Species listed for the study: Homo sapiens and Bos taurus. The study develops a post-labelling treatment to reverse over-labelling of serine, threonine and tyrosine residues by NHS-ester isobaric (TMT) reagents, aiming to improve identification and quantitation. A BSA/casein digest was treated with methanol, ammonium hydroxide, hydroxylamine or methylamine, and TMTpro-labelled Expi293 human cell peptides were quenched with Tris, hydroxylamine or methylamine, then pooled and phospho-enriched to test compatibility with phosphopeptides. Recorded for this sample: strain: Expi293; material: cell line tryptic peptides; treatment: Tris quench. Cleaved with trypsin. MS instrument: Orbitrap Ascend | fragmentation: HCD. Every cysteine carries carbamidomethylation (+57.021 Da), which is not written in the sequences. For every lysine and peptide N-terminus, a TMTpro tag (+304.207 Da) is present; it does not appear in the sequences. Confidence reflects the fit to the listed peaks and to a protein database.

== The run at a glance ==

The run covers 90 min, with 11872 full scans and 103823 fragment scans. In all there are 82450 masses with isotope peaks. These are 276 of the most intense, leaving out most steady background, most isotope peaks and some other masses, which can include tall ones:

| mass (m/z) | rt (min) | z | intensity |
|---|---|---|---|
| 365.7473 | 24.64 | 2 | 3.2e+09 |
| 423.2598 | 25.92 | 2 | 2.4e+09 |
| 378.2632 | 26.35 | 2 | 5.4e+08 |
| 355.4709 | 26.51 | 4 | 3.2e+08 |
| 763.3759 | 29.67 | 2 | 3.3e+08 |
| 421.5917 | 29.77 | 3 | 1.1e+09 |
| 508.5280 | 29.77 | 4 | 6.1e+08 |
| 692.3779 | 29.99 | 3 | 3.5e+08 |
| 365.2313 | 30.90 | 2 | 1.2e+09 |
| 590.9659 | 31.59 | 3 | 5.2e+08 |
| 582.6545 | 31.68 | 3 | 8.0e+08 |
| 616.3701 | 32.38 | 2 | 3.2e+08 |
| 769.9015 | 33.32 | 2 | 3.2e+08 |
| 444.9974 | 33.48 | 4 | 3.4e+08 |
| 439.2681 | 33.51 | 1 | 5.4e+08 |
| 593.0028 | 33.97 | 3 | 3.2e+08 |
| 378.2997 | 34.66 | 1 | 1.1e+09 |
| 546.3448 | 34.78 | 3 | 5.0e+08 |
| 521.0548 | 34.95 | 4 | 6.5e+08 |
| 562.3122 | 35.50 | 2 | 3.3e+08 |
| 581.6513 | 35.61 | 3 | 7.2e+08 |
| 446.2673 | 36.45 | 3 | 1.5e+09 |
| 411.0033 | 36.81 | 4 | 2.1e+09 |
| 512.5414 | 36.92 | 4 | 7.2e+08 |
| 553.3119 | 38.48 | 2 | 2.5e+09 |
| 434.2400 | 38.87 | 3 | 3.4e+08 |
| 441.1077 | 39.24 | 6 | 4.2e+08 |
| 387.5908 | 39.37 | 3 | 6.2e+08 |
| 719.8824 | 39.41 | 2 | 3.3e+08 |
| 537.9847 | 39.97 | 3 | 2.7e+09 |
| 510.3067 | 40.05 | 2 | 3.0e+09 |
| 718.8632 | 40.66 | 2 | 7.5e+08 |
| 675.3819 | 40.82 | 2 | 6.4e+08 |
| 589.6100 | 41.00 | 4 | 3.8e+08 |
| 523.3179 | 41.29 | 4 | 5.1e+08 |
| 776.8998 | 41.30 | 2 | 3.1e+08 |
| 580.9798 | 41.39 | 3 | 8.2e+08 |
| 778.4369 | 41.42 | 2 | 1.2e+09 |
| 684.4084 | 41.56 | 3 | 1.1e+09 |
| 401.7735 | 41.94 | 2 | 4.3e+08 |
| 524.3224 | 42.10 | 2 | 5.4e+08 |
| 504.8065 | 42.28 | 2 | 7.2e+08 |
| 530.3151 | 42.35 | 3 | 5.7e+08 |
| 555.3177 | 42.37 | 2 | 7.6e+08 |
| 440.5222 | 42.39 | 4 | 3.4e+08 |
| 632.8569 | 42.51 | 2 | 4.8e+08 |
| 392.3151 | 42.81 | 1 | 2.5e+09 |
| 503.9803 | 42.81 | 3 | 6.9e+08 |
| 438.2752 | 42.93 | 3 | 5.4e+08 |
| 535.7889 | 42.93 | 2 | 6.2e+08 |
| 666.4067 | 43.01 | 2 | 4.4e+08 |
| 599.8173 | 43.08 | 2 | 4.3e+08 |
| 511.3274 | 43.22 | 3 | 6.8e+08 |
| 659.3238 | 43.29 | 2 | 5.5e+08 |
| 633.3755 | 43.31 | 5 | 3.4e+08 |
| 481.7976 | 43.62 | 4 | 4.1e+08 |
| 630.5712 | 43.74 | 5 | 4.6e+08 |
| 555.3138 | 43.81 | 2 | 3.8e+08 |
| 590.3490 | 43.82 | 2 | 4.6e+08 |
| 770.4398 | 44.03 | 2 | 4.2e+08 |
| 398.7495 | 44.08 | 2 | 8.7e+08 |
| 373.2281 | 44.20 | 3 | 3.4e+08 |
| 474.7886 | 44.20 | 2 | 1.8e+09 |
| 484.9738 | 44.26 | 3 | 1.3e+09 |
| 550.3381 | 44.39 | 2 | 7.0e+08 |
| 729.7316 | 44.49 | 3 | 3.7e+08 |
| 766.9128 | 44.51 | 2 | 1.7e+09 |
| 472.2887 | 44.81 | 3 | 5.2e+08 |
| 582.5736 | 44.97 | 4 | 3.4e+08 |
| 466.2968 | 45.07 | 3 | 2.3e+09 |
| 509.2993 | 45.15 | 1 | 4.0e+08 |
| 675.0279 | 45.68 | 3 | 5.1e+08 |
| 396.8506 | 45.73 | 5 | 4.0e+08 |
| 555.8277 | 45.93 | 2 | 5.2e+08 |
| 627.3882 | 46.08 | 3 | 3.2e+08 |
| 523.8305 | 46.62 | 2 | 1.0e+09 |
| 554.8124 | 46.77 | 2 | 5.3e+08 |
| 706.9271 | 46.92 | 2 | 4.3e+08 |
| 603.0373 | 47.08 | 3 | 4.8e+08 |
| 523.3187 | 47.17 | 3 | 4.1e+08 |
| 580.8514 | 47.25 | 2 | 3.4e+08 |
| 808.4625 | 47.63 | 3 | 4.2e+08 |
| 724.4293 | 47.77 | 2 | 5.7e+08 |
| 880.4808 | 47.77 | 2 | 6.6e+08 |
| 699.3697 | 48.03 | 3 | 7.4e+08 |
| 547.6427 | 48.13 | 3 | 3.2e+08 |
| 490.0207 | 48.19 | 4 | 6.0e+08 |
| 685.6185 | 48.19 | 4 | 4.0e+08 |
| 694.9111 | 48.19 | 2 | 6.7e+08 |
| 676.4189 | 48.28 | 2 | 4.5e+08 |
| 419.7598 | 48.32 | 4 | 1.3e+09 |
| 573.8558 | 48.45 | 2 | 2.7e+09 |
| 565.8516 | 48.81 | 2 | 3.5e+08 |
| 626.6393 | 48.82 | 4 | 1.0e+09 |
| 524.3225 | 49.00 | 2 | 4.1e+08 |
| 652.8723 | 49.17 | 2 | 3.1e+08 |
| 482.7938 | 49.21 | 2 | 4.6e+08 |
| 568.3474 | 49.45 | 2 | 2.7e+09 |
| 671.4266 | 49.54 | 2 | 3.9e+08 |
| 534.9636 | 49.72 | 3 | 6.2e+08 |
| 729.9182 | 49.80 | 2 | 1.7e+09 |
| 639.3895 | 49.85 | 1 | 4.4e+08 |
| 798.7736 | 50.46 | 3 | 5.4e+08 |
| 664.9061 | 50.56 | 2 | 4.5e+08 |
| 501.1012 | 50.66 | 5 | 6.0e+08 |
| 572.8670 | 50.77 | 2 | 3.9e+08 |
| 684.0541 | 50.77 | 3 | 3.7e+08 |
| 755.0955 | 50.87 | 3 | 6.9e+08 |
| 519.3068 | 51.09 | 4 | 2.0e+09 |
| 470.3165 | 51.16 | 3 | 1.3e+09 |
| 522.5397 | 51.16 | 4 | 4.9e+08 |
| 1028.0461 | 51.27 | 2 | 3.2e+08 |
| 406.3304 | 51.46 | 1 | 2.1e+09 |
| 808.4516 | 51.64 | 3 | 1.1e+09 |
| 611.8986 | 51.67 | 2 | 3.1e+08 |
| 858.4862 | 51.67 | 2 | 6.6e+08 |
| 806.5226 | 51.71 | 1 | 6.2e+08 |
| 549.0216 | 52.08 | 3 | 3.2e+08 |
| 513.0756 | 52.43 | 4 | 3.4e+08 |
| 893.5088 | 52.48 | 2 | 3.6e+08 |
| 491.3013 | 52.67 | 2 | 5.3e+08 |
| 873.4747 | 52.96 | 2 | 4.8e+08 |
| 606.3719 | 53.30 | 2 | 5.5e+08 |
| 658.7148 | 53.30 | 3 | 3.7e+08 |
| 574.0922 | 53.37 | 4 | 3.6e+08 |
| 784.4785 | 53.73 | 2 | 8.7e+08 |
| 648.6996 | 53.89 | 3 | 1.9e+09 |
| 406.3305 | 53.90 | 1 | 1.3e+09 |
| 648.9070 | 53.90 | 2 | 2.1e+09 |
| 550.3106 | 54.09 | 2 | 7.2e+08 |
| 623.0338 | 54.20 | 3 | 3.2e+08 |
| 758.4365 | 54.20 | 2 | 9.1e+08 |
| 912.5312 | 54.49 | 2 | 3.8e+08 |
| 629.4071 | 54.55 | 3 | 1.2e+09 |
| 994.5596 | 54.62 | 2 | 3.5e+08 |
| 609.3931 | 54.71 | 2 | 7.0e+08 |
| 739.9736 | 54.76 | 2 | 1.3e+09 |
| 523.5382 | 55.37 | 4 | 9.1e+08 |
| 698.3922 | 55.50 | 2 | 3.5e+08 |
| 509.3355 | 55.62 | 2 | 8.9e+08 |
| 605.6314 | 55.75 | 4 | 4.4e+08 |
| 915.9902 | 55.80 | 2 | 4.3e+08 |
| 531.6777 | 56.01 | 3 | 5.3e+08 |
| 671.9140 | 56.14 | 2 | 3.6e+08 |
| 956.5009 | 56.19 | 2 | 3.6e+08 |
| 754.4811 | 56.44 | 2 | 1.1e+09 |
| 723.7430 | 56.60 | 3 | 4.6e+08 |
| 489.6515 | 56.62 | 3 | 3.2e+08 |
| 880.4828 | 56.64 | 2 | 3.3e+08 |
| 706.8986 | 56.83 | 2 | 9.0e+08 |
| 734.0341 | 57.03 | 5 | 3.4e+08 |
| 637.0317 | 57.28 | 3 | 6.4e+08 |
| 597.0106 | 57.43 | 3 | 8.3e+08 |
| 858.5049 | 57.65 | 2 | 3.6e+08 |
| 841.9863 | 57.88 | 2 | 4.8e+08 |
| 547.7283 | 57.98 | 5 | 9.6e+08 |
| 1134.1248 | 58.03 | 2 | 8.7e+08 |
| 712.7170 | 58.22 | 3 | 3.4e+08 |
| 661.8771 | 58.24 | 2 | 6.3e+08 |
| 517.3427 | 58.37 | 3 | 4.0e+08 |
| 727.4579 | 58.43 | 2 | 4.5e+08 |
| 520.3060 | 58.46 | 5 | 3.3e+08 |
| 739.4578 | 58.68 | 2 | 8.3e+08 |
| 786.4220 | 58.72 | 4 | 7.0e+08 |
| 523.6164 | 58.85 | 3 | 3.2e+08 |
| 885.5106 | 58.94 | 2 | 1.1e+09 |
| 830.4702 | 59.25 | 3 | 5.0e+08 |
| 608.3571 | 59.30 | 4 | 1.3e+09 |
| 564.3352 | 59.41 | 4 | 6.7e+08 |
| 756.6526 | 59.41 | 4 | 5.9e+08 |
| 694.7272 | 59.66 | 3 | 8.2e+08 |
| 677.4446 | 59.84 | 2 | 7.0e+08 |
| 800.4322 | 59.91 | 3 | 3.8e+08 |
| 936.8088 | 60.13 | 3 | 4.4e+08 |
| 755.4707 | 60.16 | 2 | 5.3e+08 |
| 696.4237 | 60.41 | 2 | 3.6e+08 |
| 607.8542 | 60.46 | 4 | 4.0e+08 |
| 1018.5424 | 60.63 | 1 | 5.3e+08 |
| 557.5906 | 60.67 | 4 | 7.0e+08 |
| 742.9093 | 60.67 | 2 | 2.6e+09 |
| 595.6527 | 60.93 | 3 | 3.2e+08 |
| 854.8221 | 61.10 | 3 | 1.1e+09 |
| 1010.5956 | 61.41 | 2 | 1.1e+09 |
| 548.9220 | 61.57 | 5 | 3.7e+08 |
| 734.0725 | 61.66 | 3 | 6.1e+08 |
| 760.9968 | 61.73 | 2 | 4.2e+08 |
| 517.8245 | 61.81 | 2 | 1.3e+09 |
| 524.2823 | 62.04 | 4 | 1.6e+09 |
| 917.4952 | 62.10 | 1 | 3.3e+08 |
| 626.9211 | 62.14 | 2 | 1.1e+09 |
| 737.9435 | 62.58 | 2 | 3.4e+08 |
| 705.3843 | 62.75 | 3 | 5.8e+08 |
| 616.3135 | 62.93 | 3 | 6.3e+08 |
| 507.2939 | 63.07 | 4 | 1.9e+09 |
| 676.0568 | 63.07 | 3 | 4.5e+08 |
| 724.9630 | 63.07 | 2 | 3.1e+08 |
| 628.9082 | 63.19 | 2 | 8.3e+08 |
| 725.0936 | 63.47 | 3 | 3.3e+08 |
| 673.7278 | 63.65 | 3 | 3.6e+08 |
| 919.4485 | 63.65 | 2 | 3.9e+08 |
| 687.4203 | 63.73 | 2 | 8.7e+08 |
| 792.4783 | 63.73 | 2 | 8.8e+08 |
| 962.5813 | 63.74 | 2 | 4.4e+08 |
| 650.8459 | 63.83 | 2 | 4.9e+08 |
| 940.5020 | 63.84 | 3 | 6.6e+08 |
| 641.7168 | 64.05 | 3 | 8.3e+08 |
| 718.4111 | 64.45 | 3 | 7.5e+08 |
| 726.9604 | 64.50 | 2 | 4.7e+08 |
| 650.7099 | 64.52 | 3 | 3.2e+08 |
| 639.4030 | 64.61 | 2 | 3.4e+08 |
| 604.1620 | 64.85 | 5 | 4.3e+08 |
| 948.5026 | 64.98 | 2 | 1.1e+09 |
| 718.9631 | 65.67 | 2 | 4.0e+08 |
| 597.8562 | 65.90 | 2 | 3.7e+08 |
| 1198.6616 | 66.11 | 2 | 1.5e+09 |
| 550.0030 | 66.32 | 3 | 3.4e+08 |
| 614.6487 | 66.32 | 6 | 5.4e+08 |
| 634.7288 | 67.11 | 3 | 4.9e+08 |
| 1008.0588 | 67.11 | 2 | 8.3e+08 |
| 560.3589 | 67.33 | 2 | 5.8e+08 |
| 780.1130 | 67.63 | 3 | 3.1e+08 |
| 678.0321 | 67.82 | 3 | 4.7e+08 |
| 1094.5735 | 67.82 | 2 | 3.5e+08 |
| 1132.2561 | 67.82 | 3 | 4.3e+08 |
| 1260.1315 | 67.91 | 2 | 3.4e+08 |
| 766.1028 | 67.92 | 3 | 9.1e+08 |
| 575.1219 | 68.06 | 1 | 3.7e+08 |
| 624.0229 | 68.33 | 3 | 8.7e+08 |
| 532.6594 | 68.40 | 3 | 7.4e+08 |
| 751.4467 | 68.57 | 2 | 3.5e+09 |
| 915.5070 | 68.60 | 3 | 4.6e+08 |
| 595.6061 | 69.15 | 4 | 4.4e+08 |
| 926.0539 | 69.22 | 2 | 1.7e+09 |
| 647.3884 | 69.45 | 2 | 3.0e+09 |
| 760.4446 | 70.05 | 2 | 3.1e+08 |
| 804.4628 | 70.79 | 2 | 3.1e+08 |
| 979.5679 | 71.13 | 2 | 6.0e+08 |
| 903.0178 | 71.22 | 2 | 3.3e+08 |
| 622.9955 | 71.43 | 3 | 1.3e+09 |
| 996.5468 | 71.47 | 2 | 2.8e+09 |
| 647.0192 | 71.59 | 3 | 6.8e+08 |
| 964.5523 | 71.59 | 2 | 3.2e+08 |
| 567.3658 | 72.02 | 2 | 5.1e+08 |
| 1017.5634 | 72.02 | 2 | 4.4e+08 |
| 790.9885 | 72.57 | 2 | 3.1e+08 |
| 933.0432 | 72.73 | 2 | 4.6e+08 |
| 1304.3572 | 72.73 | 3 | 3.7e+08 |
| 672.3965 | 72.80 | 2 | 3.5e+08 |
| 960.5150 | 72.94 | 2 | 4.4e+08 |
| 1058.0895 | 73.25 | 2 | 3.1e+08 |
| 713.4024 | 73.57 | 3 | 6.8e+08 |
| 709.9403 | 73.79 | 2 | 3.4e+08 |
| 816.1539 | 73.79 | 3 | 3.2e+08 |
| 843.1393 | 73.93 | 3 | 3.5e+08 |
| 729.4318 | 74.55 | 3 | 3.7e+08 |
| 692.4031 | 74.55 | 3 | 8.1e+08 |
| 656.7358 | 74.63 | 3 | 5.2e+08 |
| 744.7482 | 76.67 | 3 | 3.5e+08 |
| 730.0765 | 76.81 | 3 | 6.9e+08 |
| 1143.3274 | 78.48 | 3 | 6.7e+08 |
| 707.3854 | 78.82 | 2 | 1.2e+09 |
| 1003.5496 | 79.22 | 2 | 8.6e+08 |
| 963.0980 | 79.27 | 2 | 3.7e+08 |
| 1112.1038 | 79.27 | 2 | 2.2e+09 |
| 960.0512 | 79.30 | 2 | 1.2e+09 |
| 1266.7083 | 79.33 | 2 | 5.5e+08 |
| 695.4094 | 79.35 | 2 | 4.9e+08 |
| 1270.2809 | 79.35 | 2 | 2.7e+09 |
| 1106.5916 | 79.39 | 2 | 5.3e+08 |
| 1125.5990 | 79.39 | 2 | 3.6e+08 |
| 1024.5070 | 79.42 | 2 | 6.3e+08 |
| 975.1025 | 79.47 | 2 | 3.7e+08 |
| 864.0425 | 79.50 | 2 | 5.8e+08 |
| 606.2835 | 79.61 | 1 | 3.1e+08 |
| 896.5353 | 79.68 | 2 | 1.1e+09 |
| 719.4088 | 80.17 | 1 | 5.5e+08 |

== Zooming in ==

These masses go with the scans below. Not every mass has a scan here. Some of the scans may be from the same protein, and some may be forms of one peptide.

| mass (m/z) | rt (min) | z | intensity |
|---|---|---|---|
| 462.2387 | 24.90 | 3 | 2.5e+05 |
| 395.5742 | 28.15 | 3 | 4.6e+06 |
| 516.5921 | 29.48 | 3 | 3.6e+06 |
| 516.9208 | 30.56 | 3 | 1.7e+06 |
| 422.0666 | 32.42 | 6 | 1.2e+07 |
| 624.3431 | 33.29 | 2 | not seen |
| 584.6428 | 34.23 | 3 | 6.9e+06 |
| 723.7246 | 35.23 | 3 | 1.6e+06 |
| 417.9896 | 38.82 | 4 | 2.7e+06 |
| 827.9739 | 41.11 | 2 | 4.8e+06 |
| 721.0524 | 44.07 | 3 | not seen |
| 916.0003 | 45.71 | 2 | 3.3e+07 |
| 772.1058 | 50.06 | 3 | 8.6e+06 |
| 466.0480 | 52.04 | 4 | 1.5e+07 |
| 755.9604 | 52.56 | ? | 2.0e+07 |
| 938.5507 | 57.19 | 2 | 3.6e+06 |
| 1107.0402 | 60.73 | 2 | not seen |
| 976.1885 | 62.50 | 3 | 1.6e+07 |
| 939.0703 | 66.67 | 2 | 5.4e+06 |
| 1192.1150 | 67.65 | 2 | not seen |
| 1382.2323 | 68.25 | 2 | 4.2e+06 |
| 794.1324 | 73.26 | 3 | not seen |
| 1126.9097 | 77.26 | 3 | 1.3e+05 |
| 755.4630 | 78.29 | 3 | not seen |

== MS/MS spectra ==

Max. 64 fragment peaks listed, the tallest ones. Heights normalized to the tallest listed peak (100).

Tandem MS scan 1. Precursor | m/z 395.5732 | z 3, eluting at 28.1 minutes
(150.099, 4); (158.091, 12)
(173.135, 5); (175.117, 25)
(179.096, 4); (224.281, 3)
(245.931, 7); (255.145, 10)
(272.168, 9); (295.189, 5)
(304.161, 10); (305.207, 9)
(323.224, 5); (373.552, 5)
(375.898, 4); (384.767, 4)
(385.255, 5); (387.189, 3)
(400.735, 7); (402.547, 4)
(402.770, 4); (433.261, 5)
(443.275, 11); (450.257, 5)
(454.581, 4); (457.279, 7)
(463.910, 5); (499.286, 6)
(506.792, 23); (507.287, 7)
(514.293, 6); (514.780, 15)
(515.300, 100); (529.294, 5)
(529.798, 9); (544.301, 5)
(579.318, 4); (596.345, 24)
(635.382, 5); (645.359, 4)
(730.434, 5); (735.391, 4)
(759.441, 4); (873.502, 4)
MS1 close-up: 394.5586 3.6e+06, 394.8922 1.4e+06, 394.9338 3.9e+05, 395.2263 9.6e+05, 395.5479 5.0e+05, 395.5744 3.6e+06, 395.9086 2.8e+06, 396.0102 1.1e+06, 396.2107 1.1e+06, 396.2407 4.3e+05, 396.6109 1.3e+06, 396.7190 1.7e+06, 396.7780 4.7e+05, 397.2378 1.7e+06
Fragment ions:
ion	m/z
y1 +R	175.117
y2 +P	272.168
y3 +L	385.255
y4 +N	499.286
y5 +P	596.345
b1 +Q	433.261
b2 2+ +R	295.189
b4 2+ +PN	400.735
b5 2+ +L	457.279
y1-NH3	158.091
y2-NH3	255.145
y5-NH3	579.318
Peptide matches:
#1 QRPNLPR (95%)
From: TraB domain-containing protein (TRABD, Q9H4I3)

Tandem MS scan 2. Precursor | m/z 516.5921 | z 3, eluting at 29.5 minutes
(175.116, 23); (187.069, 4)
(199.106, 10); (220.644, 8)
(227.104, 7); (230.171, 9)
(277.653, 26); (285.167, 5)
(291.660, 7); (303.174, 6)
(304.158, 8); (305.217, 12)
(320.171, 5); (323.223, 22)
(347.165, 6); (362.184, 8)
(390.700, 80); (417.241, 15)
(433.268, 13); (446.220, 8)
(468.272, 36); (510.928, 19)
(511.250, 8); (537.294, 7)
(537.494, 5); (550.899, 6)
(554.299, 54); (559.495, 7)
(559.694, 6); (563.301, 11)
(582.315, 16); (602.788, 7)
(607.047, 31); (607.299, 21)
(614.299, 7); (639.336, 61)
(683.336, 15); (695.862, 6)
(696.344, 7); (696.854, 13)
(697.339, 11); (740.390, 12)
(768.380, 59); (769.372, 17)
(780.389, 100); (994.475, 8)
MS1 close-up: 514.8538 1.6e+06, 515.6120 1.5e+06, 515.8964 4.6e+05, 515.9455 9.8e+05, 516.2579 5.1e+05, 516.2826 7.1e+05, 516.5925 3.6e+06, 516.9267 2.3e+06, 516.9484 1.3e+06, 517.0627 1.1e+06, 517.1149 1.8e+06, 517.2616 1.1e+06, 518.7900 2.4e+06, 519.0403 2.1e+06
Fragment ions:
ion	m/z
y1 +R	175.116
y2 +E	304.158
y3 +I	417.241
y4 +H	554.299
y4 2+	277.653
y5 +E	683.336
y6 +P	780.389
y6 2+	390.700
b1 +Y	468.272
b2 +N	582.315
b3 +G	639.336
b4 +E	768.380
b6 +PE	994.475
y7-H2O 2+	446.220
b8-NH3 2+	614.299
int(GE)	187.069
Peptide matches:
#1 YNGEPEHIER (99%)
From: Delta(14)-sterol reductase LBR (LBR, Q14739)

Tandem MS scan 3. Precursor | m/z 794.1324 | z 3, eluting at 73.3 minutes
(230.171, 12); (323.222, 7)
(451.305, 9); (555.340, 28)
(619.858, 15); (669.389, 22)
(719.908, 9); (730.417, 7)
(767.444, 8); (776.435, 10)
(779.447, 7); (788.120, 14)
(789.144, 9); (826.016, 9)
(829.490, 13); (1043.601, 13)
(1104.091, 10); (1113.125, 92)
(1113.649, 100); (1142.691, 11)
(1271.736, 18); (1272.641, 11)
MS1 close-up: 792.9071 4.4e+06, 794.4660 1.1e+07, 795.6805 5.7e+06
Fragment ions:
ion	m/z
y6	730.417
y7 +V	829.490
y9 +TI	1043.601
y10 +V	1142.691
y11 +E	1271.736
b5 2+	555.340
b6 2+ +E	619.858
b7 2+ +V	669.389
b8 2+ +T	719.908
b9-H2O 2+	767.444
precursor-H2O 3+	788.120
Peptide matches:
#1 TKGVDEVTIVNILTNR (90%)
From: Annexin A2 (ANXA2, P07355)

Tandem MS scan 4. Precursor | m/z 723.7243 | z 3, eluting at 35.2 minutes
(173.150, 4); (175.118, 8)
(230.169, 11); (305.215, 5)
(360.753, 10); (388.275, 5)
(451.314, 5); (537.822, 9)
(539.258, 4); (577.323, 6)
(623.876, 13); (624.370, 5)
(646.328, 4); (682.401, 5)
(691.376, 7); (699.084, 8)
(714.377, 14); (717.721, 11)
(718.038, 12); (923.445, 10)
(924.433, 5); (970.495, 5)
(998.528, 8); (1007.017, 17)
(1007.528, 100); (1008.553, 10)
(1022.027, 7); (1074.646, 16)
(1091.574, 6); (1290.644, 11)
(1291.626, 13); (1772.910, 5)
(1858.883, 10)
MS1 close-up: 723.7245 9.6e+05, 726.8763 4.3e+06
Fragment ions:
ion	m/z
y1 +R	175.118
y3 2+ +KL	360.753
y7	1074.646
y7 2+	537.822
y9 2+ +TA	623.876
b4	577.323
b8	923.445
precursor-H2O 3+	717.721
precursor-NH3 3+	718.038
tag ion	305.215
Peptide matches:
#1 GSGASSGDTAPAADKLR (90%)
From: Alpha-1,2-mannosyltransferase ALG9 (ALG9, Q9H6U8)

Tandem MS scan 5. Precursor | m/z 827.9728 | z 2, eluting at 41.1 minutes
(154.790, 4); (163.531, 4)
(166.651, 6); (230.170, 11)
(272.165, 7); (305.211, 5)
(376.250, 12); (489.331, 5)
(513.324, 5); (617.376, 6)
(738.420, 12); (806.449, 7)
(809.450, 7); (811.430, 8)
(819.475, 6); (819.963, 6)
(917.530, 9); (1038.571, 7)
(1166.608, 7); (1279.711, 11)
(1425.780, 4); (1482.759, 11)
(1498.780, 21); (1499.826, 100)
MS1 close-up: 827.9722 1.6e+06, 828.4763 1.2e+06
Fragment ions:
ion	m/z
y2 +PR	272.165
y4 +QI	513.324
y6 +PQ	738.420
y7 +A	809.450
y9 +TQ	1038.571
y10 +Q	1166.608
y11 +L	1279.711
b1 +A	376.250
b2 +L	489.331
b6	917.530
precursor-NH3 2+	819.475
tag ion	305.211
Peptide matches:
#1 ALQTQAPQQIPR (99%)
From: Eukaryotic translation initiation factor 4 gamma 3 (EIF4G3, A0A3Q1M1I5, Bos taurus)

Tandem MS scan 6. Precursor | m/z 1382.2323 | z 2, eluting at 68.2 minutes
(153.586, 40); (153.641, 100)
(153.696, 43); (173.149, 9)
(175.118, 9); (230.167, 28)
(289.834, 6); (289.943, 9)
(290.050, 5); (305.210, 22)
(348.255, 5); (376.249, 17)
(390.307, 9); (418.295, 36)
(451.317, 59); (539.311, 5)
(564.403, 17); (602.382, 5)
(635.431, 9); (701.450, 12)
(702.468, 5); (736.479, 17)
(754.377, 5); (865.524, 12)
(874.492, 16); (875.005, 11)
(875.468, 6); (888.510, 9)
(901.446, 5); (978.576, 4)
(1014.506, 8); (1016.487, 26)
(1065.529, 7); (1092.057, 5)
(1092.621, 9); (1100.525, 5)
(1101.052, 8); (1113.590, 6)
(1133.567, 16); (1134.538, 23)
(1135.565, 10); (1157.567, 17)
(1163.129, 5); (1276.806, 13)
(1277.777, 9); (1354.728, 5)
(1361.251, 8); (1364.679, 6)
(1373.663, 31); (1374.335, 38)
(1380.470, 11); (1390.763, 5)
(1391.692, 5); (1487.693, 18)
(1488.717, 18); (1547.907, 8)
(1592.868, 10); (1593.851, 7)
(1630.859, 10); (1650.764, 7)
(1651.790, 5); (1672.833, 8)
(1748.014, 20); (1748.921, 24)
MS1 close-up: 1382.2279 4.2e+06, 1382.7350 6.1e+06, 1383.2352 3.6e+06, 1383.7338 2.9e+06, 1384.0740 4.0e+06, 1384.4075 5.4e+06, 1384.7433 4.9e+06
Fragment ions:
ion	m/z
y1 +K	451.317
y2 +I	564.403
y3 +A	635.431
y4 +T	736.479
y5 +E	865.524
y11	1547.907
y13 +AE	1748.014
y13 2+	874.492
b1 +A	376.249
b2 +Y	539.311
b6	1016.487
b10	1487.693
b15 2+	1014.506
b17 2+ +TA	1100.525
a1	348.255
tag ion	305.210
Peptide matches:
#1 AYTNFDAERDALNIETAIK (99%)
From: Annexin A2 (ANXA2, P07355) (or a close relative)

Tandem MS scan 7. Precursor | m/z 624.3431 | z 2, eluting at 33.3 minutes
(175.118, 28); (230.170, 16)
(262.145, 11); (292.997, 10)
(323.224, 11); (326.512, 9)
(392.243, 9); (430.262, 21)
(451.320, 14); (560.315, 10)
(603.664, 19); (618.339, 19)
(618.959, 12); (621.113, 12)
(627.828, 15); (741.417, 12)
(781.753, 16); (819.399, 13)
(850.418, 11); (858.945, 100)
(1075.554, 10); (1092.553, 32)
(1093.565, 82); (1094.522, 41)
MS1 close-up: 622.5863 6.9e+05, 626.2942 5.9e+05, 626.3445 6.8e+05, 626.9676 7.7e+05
Fragment ions: no assignments
Peptide matches: no confident match

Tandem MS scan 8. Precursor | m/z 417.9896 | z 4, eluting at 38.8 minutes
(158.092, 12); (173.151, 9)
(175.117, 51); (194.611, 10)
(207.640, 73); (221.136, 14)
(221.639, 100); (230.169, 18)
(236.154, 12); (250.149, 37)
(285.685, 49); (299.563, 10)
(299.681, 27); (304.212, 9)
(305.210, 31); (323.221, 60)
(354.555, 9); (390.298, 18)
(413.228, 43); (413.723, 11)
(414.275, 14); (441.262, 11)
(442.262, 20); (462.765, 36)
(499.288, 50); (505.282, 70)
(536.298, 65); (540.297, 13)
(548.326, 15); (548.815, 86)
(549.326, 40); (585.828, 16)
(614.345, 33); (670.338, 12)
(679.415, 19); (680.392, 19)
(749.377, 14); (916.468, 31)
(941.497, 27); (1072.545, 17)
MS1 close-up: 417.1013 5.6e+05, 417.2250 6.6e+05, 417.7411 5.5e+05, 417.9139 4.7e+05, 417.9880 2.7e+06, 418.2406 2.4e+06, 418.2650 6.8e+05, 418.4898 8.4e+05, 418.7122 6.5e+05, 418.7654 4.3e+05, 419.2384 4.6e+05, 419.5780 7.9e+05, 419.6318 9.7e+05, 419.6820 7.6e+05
Fragment ions:
ion	m/z
y1 +R	175.117
y9 2+	536.298
y10 2+ +V	585.828
y11 2+ +G	614.345
b1 +H	442.262
b1 2+	221.639
b2 +G	499.288
b2 2+	250.149
b3 2+ +V	299.681
y1-NH3	158.092
a1	414.275
tag ion	305.210
Peptide matches:
#1 HGVGRIDIVENR (90%)
From: Argininosuccinate synthase (ASS1, P00966)

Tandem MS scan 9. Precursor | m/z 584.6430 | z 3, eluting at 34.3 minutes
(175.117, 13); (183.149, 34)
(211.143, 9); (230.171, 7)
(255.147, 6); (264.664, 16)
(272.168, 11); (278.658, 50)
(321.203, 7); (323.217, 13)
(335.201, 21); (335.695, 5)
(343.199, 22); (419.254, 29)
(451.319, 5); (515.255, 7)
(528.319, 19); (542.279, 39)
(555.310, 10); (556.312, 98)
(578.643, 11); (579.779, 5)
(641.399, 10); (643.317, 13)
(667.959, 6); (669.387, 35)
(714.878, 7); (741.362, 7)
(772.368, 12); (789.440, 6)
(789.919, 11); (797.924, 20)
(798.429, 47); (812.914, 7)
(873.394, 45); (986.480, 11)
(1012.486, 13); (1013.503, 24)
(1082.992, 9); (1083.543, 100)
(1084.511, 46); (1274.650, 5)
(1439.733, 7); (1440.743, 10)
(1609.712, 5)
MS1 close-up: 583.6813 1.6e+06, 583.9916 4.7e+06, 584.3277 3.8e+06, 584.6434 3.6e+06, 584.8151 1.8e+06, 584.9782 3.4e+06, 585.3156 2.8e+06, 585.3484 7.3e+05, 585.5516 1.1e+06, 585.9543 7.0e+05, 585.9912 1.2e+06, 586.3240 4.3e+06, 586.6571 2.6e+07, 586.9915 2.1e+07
Fragment ions:
ion	m/z
y1 +R	175.117
y2 +P	272.168
y3 +A	343.199
y5 +GD	515.255
y6 +Q	643.317
y7 +E	772.368
y8 +T	873.394
y9 +I	986.480
y10 +P	1083.543
y10 2+	542.279
b1 +N	419.254
b2 +H	556.312
b2 2+	278.658
b3 +I	669.387
b3 2+	335.201
b7 2+	555.310
y2-NH3	255.147
a2	528.319
a3	641.399
precursor-H2O 3+	578.643
int(IP-CO)	183.149
int(IP)	211.143
Peptide matches:
#1 NHIPITEQGDAPR (99%)
From: Gem-associated protein 6 (GEMIN6, Q8WXD5)

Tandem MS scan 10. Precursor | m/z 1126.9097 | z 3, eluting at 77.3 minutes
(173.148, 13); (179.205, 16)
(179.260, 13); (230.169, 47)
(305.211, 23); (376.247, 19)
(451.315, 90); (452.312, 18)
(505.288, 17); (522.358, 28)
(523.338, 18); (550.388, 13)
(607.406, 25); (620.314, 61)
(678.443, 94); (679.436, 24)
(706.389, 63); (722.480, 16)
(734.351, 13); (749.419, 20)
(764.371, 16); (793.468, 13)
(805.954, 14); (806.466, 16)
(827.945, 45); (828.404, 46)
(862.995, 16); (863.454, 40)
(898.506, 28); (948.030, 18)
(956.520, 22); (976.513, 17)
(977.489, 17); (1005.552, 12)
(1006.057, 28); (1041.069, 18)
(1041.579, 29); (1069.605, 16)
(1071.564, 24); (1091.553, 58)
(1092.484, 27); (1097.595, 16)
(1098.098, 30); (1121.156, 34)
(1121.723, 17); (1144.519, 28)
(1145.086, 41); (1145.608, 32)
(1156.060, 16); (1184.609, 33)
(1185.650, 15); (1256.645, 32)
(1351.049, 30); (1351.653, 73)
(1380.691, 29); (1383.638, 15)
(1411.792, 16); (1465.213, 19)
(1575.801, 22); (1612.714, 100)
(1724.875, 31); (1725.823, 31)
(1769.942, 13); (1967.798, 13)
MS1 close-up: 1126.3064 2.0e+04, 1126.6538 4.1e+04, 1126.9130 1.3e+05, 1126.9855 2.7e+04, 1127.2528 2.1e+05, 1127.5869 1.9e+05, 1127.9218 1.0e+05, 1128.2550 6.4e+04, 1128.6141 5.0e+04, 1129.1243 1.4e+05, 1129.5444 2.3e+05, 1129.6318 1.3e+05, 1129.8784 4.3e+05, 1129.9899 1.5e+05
Fragment ions:
ion	m/z
y1 +K	451.315
y2 +V	550.388
y3 +G	607.406
y4 +A	678.443
y5 +D	793.468
y6 +Y	956.520
y7 +L	1069.605
y10 +ARD	1411.792
y10 2+	706.389
y12 2+ +QD	827.945
b1 +A	376.247
b2 +E	505.288
b3 +D	620.314
b5 +GS	764.371
b6 +V	863.454
b7 +I	976.513
b8 +D	1091.553
b10 +YE	1383.638
b13 +LID	1724.875
tag ion	305.211
Peptide matches:
#1 AEDGSVIDYELIDQDARDLYDAGVK (90%)
From: Annexin A2 (ANXA2, P07355)

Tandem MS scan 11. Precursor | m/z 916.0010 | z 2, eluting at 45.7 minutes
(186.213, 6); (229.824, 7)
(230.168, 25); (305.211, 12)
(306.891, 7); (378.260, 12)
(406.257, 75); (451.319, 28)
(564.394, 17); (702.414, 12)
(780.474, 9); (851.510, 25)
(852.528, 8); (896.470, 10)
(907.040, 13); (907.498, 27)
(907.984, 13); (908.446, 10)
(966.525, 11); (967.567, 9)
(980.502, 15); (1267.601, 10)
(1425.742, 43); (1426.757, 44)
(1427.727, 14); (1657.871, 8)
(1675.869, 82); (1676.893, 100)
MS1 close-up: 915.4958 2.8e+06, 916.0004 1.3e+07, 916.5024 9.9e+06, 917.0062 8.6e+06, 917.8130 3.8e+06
Fragment ions:
ion	m/z
y1 +K	451.319
y2 +L	564.394
y4 +SE	780.474
y5 +A	851.510
y6 +D	966.525
y10	1425.742
b1 +T	406.257
b4 +PAQ	702.414
b6 +YD	980.502
b9 +ASE	1267.601
a1	378.260
precursor-NH3 2+	907.498
tag ion	305.211
y10 isotope	1426.757
Peptide matches:
#1 TPAQYDASELK (99%)
From: Annexin A2 (ANXA2, P07355) (or a close relative)

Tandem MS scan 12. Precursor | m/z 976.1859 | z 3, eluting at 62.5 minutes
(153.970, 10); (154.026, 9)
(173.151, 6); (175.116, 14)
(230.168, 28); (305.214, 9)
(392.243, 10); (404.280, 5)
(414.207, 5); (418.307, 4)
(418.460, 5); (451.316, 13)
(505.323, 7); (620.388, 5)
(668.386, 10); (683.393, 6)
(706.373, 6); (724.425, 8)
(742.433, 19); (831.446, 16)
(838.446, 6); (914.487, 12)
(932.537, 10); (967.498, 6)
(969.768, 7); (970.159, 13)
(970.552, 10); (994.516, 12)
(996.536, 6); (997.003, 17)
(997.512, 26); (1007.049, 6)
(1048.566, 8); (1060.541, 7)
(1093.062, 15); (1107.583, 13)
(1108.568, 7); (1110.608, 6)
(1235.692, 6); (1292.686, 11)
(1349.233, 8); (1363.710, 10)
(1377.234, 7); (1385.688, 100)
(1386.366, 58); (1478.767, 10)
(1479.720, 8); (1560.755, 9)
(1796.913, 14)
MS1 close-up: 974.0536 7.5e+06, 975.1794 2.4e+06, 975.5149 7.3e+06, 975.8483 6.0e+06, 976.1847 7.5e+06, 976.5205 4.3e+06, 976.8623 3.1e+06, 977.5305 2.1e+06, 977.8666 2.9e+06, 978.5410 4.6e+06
Fragment ions:
ion	m/z
y1 +K	451.316
y3 +YQ	742.433
y5 +GD	914.487
y7 2+ +TK	724.425
y12 2+	1048.566
b1 +S	392.243
b2 +L	505.323
b3 +Y	668.386
b4 +Y	831.446
b5 +Y	994.516
b6 +I	1107.583
b9 +QQ(+0.98)D	1479.720
b11 2+ +TK	1007.049
b13 2+ +GD	1093.062
tag ion	305.214
Peptide matches:
#1 SLYYYIQQ(+0.98)DTKGDYQK (50%)
#2 SLYYYIQ(+0.98)QDTKGDYQK (40%)
From: Annexin A2 (ANXA2, P07355) (or a close relative)

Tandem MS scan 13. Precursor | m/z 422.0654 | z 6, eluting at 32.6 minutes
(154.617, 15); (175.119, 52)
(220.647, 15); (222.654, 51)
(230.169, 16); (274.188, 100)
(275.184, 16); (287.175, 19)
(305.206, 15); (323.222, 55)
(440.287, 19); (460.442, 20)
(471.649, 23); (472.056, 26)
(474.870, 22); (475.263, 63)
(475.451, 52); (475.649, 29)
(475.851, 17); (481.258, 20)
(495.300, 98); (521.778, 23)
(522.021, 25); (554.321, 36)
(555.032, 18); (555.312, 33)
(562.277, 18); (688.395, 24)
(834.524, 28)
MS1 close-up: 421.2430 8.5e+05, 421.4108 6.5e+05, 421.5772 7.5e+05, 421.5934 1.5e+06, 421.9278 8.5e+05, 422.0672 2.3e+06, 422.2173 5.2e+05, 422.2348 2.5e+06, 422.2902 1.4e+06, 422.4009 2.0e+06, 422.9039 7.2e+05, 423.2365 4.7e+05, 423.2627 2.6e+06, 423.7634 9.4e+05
Fragment ions: no assignments
Peptide matches: not identified

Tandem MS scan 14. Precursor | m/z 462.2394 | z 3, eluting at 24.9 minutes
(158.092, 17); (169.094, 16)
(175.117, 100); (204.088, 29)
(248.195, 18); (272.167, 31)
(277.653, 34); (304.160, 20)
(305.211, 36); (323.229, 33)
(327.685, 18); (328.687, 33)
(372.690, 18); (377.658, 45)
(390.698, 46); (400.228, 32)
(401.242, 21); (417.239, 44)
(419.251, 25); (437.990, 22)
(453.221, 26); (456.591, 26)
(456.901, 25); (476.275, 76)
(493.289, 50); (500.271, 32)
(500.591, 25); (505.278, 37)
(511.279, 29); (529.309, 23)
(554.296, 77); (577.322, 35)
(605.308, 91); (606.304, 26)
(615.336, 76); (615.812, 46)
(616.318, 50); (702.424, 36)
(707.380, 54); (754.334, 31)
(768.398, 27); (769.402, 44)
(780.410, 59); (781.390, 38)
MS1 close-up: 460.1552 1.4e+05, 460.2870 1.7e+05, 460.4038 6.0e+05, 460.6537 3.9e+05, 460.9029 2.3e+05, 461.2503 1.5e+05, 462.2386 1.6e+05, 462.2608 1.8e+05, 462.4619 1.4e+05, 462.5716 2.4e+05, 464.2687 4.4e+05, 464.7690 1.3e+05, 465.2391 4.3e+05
Against scan 2, this peptide measures about 163.06 Da lighter. Shared peaks include that scan's y1, y2, y3, y4, y4 2+ and y6 2+. Shifted by that mass: scan 2's b2 to 419.251 (b1 here), b3 to 476.275 (b2 here), b4 to 605.308 (b3 here).
Fragment ions:
ion	m/z
y1 +R	175.117
y2 +E	304.160
y3 +I	417.239
y4 +H	554.296
y4 2+	277.653
y6 2+ +PE	390.698
b1 +N	419.251
b2 +G	476.275
b3 +E	605.308
y1-NH3	158.092
a3	577.322
tag ion	305.211
Peptide matches:
#1 NGEPEHIER (99%)
From: Delta(14)-sterol reductase LBR (LBR, Q14739)

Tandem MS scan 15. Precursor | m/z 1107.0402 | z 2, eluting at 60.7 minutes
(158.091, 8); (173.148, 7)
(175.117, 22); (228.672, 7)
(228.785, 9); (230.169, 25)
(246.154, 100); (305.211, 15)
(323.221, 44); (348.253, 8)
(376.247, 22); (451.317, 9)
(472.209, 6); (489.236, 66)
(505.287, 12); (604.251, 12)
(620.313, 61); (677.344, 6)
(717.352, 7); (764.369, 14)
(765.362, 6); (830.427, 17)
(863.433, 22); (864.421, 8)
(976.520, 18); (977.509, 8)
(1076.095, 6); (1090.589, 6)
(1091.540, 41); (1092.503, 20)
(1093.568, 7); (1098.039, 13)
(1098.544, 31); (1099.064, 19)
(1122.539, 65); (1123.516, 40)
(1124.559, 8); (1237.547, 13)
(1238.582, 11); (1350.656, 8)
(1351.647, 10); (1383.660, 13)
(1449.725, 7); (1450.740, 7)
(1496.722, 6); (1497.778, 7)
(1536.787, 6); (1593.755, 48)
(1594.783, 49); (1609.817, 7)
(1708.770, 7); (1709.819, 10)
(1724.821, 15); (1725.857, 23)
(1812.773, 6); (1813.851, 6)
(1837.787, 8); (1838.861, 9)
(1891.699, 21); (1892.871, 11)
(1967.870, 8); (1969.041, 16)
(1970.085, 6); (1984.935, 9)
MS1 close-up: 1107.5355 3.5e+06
Compared with scan 10, the neutral mass is about 1165.64 Da lighter. Shared peaks include that scan's b1, b2, b3, b5, b7, b8 and b10. Shifted by that mass: scan 10's y10 to 246.154 (y2 here).
Fragment ions:
ion	m/z
y1 +R	175.117
y2 +A	246.154
y4 +QD	489.236
y5 +D	604.251
y6 +I	717.352
y7 +L	830.427
y9 +YE	1122.539
y10 +D	1237.547
y11 +I	1350.656
y12 +V	1449.725
y14 +GS	1593.755
y15 +D	1708.770
b1 +A	376.247
b2 +E	505.287
b3 +D	620.313
b4 +G	677.344
b5 +S	764.369
b6 +V	863.433
b7 +I	976.520
b8 +D	1091.540
b10 +YE	1383.660
b11 +L	1496.722
b12 +I	1609.817
b13 +D	1724.821
y1-NH3	158.091
y4-NH3	472.209
a1	348.253
precursor-H2O 2+	1098.039
precursor-NH3 2+	1098.544
tag ion	305.211
y12 isotope	1450.740
Peptide matches:
#1 AEDGSVIDYELIDQDAR (99%)
From: Annexin A2 (ANXA2, P07355)

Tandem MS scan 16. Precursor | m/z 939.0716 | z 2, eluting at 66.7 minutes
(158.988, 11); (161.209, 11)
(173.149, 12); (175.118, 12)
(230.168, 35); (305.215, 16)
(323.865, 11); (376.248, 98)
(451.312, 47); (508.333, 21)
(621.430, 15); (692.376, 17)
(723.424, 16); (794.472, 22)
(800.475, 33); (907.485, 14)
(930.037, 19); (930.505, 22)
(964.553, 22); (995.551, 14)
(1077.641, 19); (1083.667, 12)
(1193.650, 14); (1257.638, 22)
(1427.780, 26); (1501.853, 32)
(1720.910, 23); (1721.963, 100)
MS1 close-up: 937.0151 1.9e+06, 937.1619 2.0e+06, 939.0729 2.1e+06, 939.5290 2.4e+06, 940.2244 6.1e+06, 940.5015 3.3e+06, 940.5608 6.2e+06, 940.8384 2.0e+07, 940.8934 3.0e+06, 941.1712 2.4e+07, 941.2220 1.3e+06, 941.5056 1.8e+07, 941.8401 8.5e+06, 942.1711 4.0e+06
Fragment ions:
ion	m/z
y1 +K	451.312
y2 +G	508.333
y4 +NT	723.424
y5 +A	794.472
y7 +GI	964.553
y8 +I	1077.641
y12	1501.853
b1 +A	376.248
b5	800.475
b8 +IGI	1083.667
Peptide matches:
#1 APVIDIGIANTGK (90%)
From: Transducin beta-like protein 2 (TBL2, Q9Y4P3)

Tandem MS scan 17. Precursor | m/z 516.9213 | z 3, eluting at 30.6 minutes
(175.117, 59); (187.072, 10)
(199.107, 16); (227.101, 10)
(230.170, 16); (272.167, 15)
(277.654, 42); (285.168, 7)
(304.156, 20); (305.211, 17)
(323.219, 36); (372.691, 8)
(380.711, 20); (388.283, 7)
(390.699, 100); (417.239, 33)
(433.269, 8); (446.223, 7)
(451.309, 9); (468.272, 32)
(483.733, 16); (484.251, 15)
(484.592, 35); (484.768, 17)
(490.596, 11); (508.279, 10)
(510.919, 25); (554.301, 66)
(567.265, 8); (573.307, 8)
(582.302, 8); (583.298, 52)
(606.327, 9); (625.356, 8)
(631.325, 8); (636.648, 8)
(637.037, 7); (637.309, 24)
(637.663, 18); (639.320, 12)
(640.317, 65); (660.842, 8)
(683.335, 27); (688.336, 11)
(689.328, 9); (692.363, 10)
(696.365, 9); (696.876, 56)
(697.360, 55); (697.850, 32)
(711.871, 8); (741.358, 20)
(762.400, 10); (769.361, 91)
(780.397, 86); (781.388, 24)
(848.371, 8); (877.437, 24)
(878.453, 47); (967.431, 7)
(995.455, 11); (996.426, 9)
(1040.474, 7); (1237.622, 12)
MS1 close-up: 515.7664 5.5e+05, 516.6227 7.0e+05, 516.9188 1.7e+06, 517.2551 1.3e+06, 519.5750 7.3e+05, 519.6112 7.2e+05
Relative to scan 2, this peptide measures about 0.99 Da heavier. Recurring here: that scan's y1, y2, y3, y4, y4 2+, y5, y6 and y6 2+. Shifted by that mass: that scan's b2 to 583.298, b3 to 640.317, b4 to 769.361, b6 to 995.455.
Fragment ions:
ion	m/z
y1 +R	175.117
y2 +E	304.156
y3 +I	417.239
y4 +H	554.301
y4 2+	277.654
y5 +E	683.335
y6 +P	780.397
y6 2+	390.699
y8 2+ +GE	483.733
b1 +Y	468.272
b2 +N(+0.98)	583.298
b3 +G	640.317
b4 +E	769.361
b6 +PE	995.455
y7-H2O 2+	446.223
precursor-H2O 3+	510.919
int(EP-CO)	199.107
int(EP)	227.101
tag ion	305.211
Peptide matches:
#1 YN(+0.98)GEPEHIER (99%)
From: Delta(14)-sterol reductase LBR (LBR, Q14739)

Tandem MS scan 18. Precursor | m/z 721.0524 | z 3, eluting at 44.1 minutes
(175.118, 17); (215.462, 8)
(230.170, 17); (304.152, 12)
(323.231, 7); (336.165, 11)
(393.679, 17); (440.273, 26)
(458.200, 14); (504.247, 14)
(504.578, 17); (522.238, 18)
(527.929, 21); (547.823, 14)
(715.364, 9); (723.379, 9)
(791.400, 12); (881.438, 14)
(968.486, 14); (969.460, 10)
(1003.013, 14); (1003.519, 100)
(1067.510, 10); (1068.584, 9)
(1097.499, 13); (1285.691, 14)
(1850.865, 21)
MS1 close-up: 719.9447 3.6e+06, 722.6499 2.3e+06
Fragment ions: no assignments
Peptide matches: unidentified

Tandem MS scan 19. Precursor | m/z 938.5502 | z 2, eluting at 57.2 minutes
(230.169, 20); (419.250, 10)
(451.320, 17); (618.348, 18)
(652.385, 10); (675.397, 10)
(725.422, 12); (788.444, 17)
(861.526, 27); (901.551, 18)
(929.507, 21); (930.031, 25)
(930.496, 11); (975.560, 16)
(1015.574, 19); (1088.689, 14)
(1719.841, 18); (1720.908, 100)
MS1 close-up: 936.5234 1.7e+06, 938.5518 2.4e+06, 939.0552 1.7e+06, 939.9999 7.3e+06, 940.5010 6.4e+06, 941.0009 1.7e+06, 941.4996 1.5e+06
Fragment ions:
ion	m/z
y1 +K	451.320
y5	861.526
y6 +N	975.560
b1 +N	419.250
b3 +AQ	618.348
b5 +GI	788.444
b6 +I	901.551
b7 +N	1015.574
precursor-NH3 2+	930.031
Peptide matches:
#1 NAQGIINPIEAK (99%)
From: Tuftelin-interacting protein 11 (TFIP11, Q9UBB9)

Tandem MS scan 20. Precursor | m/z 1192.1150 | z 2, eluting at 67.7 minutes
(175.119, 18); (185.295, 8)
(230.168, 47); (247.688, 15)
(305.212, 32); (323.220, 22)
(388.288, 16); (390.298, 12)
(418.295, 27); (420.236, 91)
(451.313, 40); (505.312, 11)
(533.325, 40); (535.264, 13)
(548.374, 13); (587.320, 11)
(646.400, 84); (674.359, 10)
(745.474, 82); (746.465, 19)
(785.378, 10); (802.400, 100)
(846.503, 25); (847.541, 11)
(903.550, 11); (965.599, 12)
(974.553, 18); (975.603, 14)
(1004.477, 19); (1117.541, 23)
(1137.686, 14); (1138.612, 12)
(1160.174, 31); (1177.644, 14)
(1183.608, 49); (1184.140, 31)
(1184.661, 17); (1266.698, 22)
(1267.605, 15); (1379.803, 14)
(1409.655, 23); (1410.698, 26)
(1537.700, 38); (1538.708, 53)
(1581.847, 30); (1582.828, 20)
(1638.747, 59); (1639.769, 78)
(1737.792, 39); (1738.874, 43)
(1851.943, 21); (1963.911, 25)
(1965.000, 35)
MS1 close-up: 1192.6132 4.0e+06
Fragment ions:
ion	m/z
y1 +R	175.119
y7	587.320
y8 +S	674.359
y11 +SDQ	1004.477
y12 +I	1117.541
y14 +YE	1409.655
y16 +GA	1537.700
y17 +T	1638.747
b1 +D	420.236
b2 +L	533.325
b3 +L	646.400
b4 +V	745.474
b6 +TG	903.550
b9 +AYE	1266.698
b12 +ISD	1581.847
y9-NH3	785.378
b17-NH3	1965.000
precursor-NH3 2+	1183.608
tag ion	305.212
y16 isotope	1538.708
Peptide matches:
#1 DLLVTGAYEISDQSGGAGGLR (99%)
From: Transmembrane emp24 domain-containing protein 10 (TMED10, P49755)

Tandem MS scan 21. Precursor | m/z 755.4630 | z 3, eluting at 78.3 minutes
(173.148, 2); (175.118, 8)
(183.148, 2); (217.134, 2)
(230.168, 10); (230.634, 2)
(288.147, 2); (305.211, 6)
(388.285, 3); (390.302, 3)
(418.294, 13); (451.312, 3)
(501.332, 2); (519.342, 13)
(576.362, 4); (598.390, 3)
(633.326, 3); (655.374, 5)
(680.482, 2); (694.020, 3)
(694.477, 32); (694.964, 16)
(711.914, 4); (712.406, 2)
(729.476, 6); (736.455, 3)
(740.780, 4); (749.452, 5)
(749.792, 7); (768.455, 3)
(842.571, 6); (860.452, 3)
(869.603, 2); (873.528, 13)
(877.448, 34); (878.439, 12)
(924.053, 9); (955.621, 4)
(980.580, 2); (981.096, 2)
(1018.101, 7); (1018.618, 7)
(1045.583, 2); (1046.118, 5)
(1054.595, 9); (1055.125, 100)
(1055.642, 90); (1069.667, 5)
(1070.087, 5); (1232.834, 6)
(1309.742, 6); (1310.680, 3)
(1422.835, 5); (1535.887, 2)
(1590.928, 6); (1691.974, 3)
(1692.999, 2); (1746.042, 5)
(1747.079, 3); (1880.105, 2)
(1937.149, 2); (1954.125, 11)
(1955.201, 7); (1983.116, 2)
Fragment ions:
ion	m/z
y1 +R	175.118
y6	633.326
y8 +PF	877.448
y9 +K	1309.742
y9 2+	655.374
y10 +L	1422.835
y10 2+	711.914
y11 +I	1535.887
y11 2+	768.455
y13 +PL	1746.042
y13 2+	873.528
y14 2+ +T	924.053
b1 +L	418.294
b2 +T	519.342
b4 +PL	729.476
b5 +I	842.571
b7 2+ +LK	694.477
b2-H2O	501.332
b3-H2O	598.390
a1	390.302
precursor-H2O 3+	749.452
precursor-NH3 3+	749.792
int(PLILK)	869.603
tag ion	305.211
Peptide matches:
#1 LTPLILKPFGNSISR (99%)
From: Delta(14)-sterol reductase LBR (LBR, Q14739)

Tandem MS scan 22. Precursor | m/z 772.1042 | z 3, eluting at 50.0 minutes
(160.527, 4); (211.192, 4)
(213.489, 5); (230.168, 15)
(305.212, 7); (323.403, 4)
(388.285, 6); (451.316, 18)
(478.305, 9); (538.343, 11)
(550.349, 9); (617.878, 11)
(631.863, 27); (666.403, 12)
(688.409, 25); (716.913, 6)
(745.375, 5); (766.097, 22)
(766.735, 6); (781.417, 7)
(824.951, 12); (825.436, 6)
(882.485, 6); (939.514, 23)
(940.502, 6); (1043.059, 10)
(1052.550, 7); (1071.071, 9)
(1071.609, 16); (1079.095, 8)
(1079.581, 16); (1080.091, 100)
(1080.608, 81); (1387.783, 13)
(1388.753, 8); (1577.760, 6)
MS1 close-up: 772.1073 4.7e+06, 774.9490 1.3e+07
Fragment ions:
ion	m/z
y1 +K	451.316
y2 +S	538.343
y3 +Q	666.403
y4 +D	781.417
y5 +T	882.485
y6 +G	939.514
b3 2+ +KAF	478.305
b5 2+ +SG	550.349
b6 2+ +Y	631.863
b7 2+ +L	688.409
b8 2+ +G	716.913
b10 2+ +TD	824.951
y11-NH3 2+	745.375
precursor-H2O 3+	766.097
tag ion	305.212
Peptide matches:
#1 KAFSGYLGTDQSK (99%)
From: S-formylglutathione hydrolase (ESD, P10768)

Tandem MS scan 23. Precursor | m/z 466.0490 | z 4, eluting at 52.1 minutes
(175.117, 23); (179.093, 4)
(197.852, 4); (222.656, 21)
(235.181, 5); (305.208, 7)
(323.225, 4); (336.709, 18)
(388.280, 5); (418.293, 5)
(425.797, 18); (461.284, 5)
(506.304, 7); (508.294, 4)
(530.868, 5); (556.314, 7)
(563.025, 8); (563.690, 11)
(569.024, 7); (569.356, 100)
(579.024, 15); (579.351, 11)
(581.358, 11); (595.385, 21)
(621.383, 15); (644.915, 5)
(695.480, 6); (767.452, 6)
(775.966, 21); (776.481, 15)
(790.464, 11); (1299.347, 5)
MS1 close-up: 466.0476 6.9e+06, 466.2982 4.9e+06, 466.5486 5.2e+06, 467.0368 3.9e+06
Fragment ions:
ion	m/z
y1 +R	175.117
y3 2+ +LR	222.656
y5 2+ +VE	336.709
y8 2+ +PLE	506.304
b1 +L	418.293
b2 2+ +K	425.797
b4 2+ +PL	530.868
b5 2+ +E	595.385
b6 2+ +V	644.915
b9 3+ +ELR	563.025
y4-NH3	556.314
tag ion	305.208
Peptide matches:
#1 LKPLEVELRR (99%)
From: Transmembrane emp24 domain-containing protein 10 (TMED10, P49755)

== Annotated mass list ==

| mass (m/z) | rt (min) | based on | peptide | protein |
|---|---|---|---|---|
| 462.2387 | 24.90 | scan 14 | NGEPEHIER | LBR |
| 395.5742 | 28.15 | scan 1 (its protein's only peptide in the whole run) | QRPNLPR | TRABD (rests on one peptide) |
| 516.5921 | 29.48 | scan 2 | YNGEPEHIER | LBR |
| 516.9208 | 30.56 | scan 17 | YN(+0.98)GEPEHIER | LBR |
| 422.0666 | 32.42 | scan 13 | unknown | - |
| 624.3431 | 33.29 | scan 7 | unknown | - |
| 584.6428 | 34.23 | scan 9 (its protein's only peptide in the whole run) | NHIPITEQGDAPR | GEMIN6 (rests on one peptide) |
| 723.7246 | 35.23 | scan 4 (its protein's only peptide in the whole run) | GSGASSGDTAPAADKLR | ALG9 (rests on one peptide) |
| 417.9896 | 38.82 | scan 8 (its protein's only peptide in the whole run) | HGVGRIDIVENR | ASS1 (rests on one peptide) |
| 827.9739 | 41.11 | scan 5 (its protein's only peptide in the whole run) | ALQTQAPQQIPR | EIF4G3 (rests on one peptide) |
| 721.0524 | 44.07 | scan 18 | unknown | - |
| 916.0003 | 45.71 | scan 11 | TPAQYDASELK | ANXA2 (or a close relative) |
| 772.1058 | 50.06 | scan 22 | KAFSGYLGTDQSK | ESD |
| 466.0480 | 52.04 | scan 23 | LKPLEVELRR | TMED10 |
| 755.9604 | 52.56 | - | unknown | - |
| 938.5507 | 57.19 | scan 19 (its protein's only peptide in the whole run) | NAQGIINPIEAK | TFIP11 (rests on one peptide) |
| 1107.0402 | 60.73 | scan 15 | AEDGSVIDYELIDQDAR | ANXA2 |
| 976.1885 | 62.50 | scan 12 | SLYYYIQQ(+0.98)DTKGDYQK (site uncertain) | ANXA2 (or a close relative) |
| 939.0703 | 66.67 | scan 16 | APVIDIGIANTGK | TBL2 |
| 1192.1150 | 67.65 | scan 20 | DLLVTGAYEISDQSGGAGGLR | TMED10 |
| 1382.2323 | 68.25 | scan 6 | AYTNFDAERDALNIETAIK | ANXA2 (or a close relative) |
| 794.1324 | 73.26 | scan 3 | TKGVDEVTIVNILTNR | ANXA2 |
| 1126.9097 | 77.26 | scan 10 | AEDGSVIDYELIDQDARDLYDAGVK | ANXA2 |
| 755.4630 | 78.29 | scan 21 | LTPLILKPFGNSISR | LBR |

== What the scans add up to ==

- Scans 2, 14, 17 and 21: 3 peptides of Delta(14)-sterol reductase LBR (LBR, Q14739). These scans cover residues 117-141 of its 615 residues.
- Scans 3, 6, 10, 11, 12 and 15: 6 peptides of Annexin A2 (ANXA2, P07355). These scans cover residues 29-63, 105-115, 180-204 and 314-329 of its 339 residues. 3 of the peptides could also come from a close relative.
- Scans 20 and 23: 2 peptides of Transmembrane emp24 domain-containing protein 10 (TMED10, P49755). These scans cover residues 51-71 and 144-153 of its 219 residues.